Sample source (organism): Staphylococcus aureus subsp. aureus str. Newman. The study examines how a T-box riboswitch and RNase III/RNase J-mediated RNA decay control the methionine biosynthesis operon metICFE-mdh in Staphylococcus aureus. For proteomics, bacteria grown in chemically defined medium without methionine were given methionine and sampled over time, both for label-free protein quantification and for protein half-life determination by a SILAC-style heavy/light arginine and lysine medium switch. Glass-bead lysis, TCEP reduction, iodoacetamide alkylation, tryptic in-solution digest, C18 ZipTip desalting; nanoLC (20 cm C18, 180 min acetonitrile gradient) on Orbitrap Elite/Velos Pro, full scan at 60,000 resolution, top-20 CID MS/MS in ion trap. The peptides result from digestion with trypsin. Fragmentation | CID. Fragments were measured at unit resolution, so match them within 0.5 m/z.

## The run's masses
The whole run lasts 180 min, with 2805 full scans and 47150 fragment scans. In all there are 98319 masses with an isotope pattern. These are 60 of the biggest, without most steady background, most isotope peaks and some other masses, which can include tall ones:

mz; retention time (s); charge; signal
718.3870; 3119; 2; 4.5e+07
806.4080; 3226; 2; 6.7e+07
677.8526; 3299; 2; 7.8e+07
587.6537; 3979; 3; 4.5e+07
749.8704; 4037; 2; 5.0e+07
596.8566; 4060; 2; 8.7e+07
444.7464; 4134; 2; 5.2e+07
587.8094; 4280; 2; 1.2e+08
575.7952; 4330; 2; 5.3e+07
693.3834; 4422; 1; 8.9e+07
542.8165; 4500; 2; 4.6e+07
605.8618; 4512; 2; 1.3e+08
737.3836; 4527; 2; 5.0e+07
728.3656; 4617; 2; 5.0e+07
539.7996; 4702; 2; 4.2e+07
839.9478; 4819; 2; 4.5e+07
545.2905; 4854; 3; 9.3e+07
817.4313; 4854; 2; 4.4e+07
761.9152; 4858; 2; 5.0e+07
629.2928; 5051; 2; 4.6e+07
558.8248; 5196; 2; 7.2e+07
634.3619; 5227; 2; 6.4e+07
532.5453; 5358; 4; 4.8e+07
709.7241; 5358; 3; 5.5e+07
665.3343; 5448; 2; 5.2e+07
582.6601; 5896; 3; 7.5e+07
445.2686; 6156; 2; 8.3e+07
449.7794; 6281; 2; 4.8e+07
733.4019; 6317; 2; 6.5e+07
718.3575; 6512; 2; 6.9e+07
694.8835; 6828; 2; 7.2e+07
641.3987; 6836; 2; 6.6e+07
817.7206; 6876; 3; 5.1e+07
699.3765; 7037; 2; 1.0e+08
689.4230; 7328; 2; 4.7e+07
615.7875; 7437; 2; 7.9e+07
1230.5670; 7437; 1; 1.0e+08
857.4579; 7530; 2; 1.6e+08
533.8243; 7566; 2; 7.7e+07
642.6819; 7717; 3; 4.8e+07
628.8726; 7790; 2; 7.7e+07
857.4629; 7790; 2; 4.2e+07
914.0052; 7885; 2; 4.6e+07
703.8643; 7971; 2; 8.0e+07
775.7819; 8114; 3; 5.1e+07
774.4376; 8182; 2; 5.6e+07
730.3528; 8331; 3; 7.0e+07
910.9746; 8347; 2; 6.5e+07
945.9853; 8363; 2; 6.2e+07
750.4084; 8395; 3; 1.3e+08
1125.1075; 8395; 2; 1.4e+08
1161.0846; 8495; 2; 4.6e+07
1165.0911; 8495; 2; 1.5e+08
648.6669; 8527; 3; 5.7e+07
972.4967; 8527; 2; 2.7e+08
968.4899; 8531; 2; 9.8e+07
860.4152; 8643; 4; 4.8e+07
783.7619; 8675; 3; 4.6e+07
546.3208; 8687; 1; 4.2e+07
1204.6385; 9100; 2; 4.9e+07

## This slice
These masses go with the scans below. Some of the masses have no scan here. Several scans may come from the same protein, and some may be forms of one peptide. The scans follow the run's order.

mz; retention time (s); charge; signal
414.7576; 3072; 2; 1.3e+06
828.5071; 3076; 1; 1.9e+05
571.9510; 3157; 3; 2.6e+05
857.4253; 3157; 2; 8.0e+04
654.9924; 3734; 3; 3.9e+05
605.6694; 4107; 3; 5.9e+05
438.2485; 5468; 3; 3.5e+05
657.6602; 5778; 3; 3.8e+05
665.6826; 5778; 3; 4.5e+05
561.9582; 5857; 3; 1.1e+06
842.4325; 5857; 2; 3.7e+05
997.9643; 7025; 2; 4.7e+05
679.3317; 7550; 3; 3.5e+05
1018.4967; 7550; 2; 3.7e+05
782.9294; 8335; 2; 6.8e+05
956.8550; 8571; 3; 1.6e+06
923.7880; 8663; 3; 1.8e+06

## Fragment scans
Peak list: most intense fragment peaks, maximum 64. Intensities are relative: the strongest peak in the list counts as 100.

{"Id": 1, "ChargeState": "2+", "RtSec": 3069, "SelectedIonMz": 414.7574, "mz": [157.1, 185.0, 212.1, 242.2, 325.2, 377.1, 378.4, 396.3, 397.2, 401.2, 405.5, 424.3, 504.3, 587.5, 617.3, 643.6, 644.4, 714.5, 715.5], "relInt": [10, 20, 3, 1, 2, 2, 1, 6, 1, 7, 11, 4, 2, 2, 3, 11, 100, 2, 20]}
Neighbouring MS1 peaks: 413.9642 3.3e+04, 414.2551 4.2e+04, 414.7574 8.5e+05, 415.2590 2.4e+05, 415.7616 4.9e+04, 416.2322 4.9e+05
Labelled peaks:
- 242.2: y2 +GR[+10.0083]
- 644.4: y5 +VR[+10.0083]H
- 715.5: y6 +A
- 587.5: b5
- 157.1: a2
- 185.0: y1 or b2
- 405.5: precursor-H2O++
Leading candidate: LAVR[+10.0083]HGR[+10.0083], strong

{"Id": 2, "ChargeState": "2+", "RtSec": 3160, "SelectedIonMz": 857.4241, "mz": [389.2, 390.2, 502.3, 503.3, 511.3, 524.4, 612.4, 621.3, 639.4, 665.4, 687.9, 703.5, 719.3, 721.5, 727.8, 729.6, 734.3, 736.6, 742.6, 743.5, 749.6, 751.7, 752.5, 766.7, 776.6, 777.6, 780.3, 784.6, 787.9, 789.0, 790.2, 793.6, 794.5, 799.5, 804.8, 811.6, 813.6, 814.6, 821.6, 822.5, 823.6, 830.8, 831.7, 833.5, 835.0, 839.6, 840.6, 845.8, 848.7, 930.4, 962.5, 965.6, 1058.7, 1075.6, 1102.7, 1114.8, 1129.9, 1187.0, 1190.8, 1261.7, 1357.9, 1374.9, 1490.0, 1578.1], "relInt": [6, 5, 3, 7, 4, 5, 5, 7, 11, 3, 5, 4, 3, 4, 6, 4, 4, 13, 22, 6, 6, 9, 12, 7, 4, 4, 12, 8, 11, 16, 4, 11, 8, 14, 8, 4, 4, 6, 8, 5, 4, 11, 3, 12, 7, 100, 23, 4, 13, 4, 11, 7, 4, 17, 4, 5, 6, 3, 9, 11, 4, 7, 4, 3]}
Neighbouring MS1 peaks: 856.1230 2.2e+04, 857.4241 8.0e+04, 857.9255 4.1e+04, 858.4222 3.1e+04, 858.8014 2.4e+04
Labelled peaks:
- 511.3: y5
- 612.4: y6 +T
- 749.6: y7 +H
- 962.5: y9 +VN
- 1075.6: y10 +L
- 1190.8: y11 +D
- 1261.7: y12 +A
- 1490.0: y14 +DI
- 789.0: y15++ +S
- 524.4: b5
- 639.4: b6 +D
- 752.5: b7 +L
- 965.6: b9 +VN
- 1102.7: b10 +H
- 1058.7: y10-NH3
- 736.6: y14-H2O++
- 833.5: b8-H2O
- 848.7: precursor-H2O++
Leading candidate: HSDIADLVNHTNGQGK[+8.0142], very strong

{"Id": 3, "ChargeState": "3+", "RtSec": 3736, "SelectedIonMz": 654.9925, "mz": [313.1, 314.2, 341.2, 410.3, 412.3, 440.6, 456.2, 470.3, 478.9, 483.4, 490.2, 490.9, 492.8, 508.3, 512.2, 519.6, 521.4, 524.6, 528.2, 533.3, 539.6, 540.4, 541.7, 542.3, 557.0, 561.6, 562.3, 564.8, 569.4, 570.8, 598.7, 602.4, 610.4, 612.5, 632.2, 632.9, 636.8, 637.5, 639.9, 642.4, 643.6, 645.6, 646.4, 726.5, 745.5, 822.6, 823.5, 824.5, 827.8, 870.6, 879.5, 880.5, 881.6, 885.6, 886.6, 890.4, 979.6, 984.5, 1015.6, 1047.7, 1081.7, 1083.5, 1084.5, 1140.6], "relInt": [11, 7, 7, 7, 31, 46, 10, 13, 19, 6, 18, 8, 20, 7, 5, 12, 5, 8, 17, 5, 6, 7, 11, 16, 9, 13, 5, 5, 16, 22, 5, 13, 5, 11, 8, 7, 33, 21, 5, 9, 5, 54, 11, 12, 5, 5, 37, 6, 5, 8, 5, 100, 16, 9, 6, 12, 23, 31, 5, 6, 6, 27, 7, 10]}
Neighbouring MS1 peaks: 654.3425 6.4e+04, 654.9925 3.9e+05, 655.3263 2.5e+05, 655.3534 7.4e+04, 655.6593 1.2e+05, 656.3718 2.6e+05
Labelled peaks:
- 612.5: y5
- 726.5: y6 +N
- 823.5: y7 +P
- 412.3: y7++
- 880.5: y8 +G
- 979.6: y9 +V
- 490.2: y9++
- 885.6: y16++
- 456.2: b4
- 642.4: b6 +GE
- 984.5: b9 +ENV
- 492.8: b9++
- 1083.5: b10 +V
- 542.3: b10++
- 1140.6: b11 +G
- 570.8: b11++
- 890.4: b17++
- 824.5: y7 iso1
- 881.6: y8 iso1
- 1084.5: b10 iso1
Leading candidate: GK[+8.0142]DFGEENVVGPNDNVVR[+10.0083], very strong

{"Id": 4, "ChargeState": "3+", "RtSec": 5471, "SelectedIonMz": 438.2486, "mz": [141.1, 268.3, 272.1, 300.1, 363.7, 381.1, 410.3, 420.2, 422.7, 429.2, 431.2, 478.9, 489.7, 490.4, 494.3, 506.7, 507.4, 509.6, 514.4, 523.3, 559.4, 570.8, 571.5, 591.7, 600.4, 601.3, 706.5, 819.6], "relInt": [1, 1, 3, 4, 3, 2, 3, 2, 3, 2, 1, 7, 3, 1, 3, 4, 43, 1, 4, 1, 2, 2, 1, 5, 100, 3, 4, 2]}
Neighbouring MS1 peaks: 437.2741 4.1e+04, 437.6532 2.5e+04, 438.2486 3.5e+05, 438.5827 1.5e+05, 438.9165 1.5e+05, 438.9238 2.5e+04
Labelled peaks:
- 268.3: y2 +IK[+8.0142]
- 559.4: y4 +QY
- 706.5: y5 +F
- 819.6: y6 +L
- 410.3: y6++
- 478.9: y7++ +H
- 507.4: y8++ +G
- 600.4: y9++ +W
- 300.1: b2 +IW
- 494.3: b4 +GH
- 514.4: b8-H2O++
- 272.1: a2
Leading candidate: IWGHLFQYIK[+8.0142], very strong

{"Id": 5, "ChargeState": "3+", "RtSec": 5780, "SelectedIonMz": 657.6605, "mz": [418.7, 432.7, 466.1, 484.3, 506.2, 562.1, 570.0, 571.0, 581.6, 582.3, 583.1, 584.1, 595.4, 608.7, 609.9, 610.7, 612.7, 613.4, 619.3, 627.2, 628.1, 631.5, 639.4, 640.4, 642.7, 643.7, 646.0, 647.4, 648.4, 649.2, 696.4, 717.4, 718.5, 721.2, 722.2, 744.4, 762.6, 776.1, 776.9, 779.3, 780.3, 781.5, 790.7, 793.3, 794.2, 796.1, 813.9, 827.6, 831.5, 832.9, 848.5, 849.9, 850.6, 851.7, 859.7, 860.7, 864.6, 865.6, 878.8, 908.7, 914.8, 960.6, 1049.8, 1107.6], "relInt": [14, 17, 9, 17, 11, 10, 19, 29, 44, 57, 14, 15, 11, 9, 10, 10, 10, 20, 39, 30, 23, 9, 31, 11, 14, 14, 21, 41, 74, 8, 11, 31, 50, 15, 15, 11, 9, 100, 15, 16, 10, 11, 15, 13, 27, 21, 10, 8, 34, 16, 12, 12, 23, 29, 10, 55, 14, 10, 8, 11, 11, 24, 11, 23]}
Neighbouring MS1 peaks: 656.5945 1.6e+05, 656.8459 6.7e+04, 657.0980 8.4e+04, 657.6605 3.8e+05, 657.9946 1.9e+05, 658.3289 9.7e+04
Labelled peaks:
- 484.3: y4
- 647.4: y5 +Y
- 718.5: y6 +A
- 831.5: y7 +L
- 960.6: y8 +E
- 1107.6: y9 +F
- 696.4: y11++ +HF
- 796.1: y13++ +AQ
- 860.7: y14++ +E
- 717.4: b6
- 571.0: b9++ +FFE
- 744.4: b12++ +LAY
Leading candidate: DK[+8.0142]EAQHFFELAYPTMK[+8.0142], very strong

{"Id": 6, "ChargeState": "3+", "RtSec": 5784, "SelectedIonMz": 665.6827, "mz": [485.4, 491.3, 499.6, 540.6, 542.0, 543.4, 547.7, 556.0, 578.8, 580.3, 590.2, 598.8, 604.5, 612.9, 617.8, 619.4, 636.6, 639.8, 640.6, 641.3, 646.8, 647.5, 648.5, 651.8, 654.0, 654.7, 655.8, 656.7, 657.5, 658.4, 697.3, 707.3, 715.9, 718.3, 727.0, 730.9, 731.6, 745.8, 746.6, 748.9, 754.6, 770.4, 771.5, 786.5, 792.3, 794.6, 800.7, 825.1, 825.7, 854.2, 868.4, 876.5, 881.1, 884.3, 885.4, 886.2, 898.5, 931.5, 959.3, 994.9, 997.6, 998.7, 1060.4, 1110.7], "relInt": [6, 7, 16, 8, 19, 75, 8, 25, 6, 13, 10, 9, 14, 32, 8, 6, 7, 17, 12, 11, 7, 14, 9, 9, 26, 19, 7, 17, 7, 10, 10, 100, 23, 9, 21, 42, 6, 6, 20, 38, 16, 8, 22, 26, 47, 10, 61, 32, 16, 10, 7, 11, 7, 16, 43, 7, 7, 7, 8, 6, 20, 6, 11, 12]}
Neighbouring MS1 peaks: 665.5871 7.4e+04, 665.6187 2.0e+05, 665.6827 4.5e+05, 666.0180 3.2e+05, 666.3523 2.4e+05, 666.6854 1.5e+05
Labelled peaks:
- 543.4: y4
- 658.4: y5 +D
- 771.5: y6 +I
- 898.5: b7
- 997.6: b8 +V
- 1110.7: b9 +L
- 556.0: b9++
- 612.9: b10++ +N
- 727.0: b12++ +ID
- 868.4: y7-NH3
- 885.4: y7 or y14++
Leading candidate: LIQQHYDVLNIDPNFR[+10.0083], strong

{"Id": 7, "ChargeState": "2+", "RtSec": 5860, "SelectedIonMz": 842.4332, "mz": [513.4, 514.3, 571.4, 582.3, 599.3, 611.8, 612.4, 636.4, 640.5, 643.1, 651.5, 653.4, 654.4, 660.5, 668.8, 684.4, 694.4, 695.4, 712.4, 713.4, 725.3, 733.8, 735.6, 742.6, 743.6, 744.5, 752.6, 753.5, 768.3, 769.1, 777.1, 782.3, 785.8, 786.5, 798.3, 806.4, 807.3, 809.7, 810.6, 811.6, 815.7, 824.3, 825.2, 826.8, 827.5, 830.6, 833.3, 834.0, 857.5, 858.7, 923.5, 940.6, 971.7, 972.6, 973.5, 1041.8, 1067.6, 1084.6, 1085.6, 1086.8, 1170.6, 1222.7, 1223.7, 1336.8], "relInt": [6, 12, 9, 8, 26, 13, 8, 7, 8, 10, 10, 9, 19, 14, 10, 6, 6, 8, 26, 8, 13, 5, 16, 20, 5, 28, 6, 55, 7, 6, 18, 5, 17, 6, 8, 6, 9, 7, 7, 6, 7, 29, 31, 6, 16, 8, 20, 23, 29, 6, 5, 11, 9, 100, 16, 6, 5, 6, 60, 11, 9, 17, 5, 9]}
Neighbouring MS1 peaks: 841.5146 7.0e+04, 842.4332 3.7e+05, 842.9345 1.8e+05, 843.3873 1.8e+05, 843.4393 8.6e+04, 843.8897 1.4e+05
Labelled peaks:
- 514.3: y4
- 744.5: y6 +TE
- 857.5: y7 +I
- 972.6: y8 +D
- 1085.6: y9 +I
- 1222.7: y10 +H
- 1336.8: y11 +N
- 742.6: y12++ +F
- 785.8: y13++ +S
- 599.3: b5
- 712.4: b6 +I
- 827.5: b7 +D
- 940.6: b8 +I
- 1170.6: b10 +TE
- 1067.6: y9-H2O
- 777.1: y13-H2O++
- 582.3: b5-NH3
- 694.4: b6-H2O
- 695.4: b6-NH3
- 810.6: b7-NH3
- 923.5: b8-NH3
- 571.4: a5
- 684.4: a6
- 833.3: precursor-H2O++
- 713.4: b6 iso1
- 858.7: y7 iso1
- 973.5: y8 iso1
- 1086.8: y9 iso1
- 1223.7: y10 iso1
Leading candidate: ISFNHIDITESLER[+10.0083], very strong

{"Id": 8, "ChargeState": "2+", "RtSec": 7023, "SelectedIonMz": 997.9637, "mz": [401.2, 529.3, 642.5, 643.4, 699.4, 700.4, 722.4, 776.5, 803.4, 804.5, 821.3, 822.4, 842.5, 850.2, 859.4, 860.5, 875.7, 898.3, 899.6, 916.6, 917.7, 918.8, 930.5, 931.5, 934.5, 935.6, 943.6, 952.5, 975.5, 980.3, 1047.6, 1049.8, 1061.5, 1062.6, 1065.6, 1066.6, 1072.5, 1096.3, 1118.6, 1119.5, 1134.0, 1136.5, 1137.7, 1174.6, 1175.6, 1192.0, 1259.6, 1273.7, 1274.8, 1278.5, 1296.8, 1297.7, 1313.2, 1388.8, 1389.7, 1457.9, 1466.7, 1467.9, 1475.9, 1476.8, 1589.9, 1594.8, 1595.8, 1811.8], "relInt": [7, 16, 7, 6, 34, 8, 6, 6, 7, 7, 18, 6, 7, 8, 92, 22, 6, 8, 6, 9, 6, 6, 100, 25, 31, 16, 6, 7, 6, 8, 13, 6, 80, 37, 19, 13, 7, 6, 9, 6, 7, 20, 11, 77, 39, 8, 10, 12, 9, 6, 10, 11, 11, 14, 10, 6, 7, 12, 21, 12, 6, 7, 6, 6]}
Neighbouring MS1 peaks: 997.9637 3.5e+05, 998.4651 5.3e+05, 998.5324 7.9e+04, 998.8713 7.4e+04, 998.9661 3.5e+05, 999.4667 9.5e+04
Labelled peaks:
- 401.2: y3 +SER[+10.0083]
- 529.3: y4 +Q
- 642.5: y5 +I
- 699.4: y6 +G
- 859.4: y7 +C[+57.0215]
- 930.5: y8 +A
- 1061.5: y9 +M
- 1174.6: y10 +L
- 1273.7: y11 +V
- 1388.8: y12 +D
- 1475.9: y13 +S
- 722.4: b6
- 821.3: b7 +V
- 934.5: b8 +L
- 1065.6: b9 +M
- 1136.5: b10 +A
- 1296.8: b11 +C[+57.0215]
- 1466.7: b13 +GI
- 1594.8: b14 +Q
- 842.5: y7-NH3
- 803.4: b7-H2O
- 1047.6: b9-H2O
- 1118.6: b10-H2O
- 1278.5: b11-H2O
- 916.6: y16++ or b8-H2O
- 700.4: y6 iso1
- 822.4: b7 iso1
- 860.5: y7 iso1
- 931.5: y8 iso1
- 935.6: b8 iso1
- 1062.6: y9 iso1
- 1066.6: b9 iso1
- 1175.6: y10 iso1
- 1274.8: y11 iso1
- 1389.7: y12 iso1
- 1476.8: y13 iso1
- 1595.8: b14 iso1
Leading candidate: YDQLSDVLMAC[+57.0215]GIQSER[+10.0083], very strong

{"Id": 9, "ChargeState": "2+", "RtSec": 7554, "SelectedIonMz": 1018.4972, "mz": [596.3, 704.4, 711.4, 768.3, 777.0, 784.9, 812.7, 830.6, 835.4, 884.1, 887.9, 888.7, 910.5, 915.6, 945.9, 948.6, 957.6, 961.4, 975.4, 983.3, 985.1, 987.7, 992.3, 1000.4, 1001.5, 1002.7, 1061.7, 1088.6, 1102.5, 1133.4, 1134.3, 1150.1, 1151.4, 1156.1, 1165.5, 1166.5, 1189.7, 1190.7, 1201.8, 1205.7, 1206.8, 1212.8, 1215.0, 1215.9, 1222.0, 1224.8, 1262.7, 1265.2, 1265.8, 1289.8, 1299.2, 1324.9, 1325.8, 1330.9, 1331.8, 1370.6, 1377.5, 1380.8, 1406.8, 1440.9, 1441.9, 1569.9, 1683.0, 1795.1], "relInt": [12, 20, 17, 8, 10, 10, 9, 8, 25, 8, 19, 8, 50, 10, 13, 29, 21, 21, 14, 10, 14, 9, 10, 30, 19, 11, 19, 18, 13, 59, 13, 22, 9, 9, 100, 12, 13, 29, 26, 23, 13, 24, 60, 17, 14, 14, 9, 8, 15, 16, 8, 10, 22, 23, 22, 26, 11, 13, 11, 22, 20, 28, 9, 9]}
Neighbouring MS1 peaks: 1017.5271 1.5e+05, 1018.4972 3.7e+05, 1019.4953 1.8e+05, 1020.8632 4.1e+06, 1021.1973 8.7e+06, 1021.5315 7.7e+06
Labelled peaks:
- 704.4: y6
- 835.4: y7 +M
- 948.6: y8 +L
- 1061.7: y9 +L
- 1224.8: y10 +Y
- 1325.8: y11 +T
- 1440.9: y12 +D
- 1569.9: y13 +E
- 1683.0: y14 +I
- 910.5: y15++ +H
- 596.3: b5
- 711.4: b6 +D
- 812.7: b7 +T
- 1088.6: b9 +YL
- 1201.8: b10 +L
- 1795.1: b15
- 957.6: b8-H2O
- 975.4: b8 or y16++
- 1441.9: y12 iso1
Leading candidate: SEHIEDTYLLMDSFISK[+8.0142], very strong

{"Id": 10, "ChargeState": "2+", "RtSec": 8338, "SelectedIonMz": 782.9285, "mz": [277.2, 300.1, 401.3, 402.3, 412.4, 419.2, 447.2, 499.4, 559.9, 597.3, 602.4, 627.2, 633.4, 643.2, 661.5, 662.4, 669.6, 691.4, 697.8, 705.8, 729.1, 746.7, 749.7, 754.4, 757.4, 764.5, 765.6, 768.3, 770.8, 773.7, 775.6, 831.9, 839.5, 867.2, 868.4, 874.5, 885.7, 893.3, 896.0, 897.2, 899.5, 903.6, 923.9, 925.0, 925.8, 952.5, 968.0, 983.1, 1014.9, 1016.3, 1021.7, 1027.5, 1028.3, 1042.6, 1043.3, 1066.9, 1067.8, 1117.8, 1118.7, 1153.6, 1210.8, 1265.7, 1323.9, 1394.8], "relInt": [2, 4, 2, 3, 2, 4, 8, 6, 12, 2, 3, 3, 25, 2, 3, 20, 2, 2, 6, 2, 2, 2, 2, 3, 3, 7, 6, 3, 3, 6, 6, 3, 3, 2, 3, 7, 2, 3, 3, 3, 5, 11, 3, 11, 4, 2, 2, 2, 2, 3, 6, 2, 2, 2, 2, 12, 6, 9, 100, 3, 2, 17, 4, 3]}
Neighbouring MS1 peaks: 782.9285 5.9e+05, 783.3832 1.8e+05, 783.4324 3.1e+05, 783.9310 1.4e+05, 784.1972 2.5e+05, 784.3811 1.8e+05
Labelled peaks:
- 412.4: y4
- 499.4: y5 +S
- 662.4: y6 +Y
- 775.6: y7 +I
- 874.5: y8 +V
- 1021.7: y9 +F
- 1118.7: y10 +P
- 559.9: y10++
- 1265.7: y11 +F
- 633.4: y11++
- 1394.8: y12 +E
- 300.1: b3 +GLE
- 447.2: b4 +F
- 691.4: b6 +PF
- 903.6: b8 +VI
- 1153.6: b10 +YS
- 1210.8: b11 +G
- 1323.9: b12 +L
- 757.4: y7-H2O
- 419.2: a4
Leading candidate: GLEFPFVIYSGLSK[+8.0142], very strong

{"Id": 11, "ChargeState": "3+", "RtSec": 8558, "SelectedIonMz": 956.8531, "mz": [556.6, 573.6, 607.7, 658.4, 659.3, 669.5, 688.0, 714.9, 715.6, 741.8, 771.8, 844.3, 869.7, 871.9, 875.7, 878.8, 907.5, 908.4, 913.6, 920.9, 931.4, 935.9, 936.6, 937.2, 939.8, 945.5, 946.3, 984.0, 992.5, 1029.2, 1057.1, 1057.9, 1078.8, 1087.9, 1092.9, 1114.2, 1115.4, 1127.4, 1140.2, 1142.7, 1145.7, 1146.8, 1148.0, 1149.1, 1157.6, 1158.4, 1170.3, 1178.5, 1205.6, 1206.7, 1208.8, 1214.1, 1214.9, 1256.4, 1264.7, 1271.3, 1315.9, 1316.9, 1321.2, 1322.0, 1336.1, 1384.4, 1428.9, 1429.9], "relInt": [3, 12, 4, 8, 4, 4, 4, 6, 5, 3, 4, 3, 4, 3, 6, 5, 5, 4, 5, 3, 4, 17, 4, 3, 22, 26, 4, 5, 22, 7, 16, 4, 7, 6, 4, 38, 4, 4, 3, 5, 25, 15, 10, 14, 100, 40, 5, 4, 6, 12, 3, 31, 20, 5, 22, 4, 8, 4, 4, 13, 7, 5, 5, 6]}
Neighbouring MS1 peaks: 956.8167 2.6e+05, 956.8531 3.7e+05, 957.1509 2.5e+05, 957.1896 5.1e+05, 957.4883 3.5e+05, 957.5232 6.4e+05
Labelled peaks:
- 669.5: y5
- 1145.7: y9
- 573.6: y9++
- 1315.9: y11 +GI
- 1428.9: y12 +I
- 878.8: y15++ +TLI
- 935.9: y16++ +N
- 992.5: y17++ +I
- 1057.1: y18++ +E
- 1214.1: y21++ +LSN
- 1264.7: y22++ +T
- 556.6: b5
- 1157.6: y20++ or b21++
- 1146.8: y9 iso1
- 1316.9: y11 iso1
- 1429.9: y12 iso1
Leading candidate: LNNTLSNEINTLIIGIPEHLNQLER[+10.0083], very strong

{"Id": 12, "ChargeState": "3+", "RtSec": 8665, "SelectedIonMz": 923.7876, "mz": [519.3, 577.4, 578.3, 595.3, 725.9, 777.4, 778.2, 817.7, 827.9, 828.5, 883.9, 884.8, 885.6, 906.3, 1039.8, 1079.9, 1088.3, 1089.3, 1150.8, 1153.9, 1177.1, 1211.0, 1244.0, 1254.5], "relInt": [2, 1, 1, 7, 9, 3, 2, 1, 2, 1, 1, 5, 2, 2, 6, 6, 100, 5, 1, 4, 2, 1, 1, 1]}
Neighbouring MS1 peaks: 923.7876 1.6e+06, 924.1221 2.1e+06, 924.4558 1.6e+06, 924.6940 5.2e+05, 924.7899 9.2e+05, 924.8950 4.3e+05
Labelled peaks:
- 777.4: y13++
- 884.8: y15++ +LT
- 1039.8: y18++ +PNV
- 1088.3: y19++ +P
- 725.9: y19+++
- 1153.9: y20++ +M
- 595.3: b5
Leading candidate: DFSNMPPNVLTPQTFAEDIVNHFK[+8.0142], strong

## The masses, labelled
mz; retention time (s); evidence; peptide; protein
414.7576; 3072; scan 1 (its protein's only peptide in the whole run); LAVR[+10.0083]HGR[+10.0083]; Uncharacterized protein (A0A0H3K7T8) (rests on one peptide)
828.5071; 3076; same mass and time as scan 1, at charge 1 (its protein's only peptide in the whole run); LAVR[+10.0083]HGR[+10.0083]; Uncharacterized protein (A0A0H3K7T8) (rests on one peptide)
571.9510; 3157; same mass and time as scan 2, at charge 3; HSDIADLVNHTNGQGK[+8.0142]; ampA
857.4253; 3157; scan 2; HSDIADLVNHTNGQGK[+8.0142]; ampA
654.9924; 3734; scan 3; GK[+8.0142]DFGEENVVGPNDNVVR[+10.0083]; addA
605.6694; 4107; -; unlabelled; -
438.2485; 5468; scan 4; IWGHLFQYIK[+8.0142]; ampA
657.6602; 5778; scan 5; DK[+8.0142]EAQHFFELAYPTMK[+8.0142]; Uncharacterized protein (A0A0H3KCT4)
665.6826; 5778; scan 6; LIQQHYDVLNIDPNFR[+10.0083]; addA
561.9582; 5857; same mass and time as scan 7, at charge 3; ISFNHIDITESLER[+10.0083]; ampA
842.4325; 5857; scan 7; ISFNHIDITESLER[+10.0083]; ampA
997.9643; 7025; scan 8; YDQLSDVLMAC[+57.0215]GIQSER[+10.0083]; ampA
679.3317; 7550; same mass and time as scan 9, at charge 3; SEHIEDTYLLMDSFISK[+8.0142]; ampA
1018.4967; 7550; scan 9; SEHIEDTYLLMDSFISK[+8.0142]; ampA
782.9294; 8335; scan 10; GLEFPFVIYSGLSK[+8.0142]; addA
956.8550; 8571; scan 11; LNNTLSNEINTLIIGIPEHLNQLER[+10.0083]; ampA
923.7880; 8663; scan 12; DFSNMPPNVLTPQTFAEDIVNHFK[+8.0142]; ampA

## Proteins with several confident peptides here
- Scans 2, 4, 7, 8, 9, 11 and 12: 7 peptides of Probable cytosol aminopeptidase (ampA, A0A0H3K700). These scans cover residues 5-43, 90-133, 181-204 and 422-437 of its 491 residues.
- Scans 3, 6 and 10: 3 peptides of ATP-dependent helicase/nuclease subunit A (addA, A6QFH8). These scans cover residues 115-130, 760-777 and 786-799 of its 1217 residues.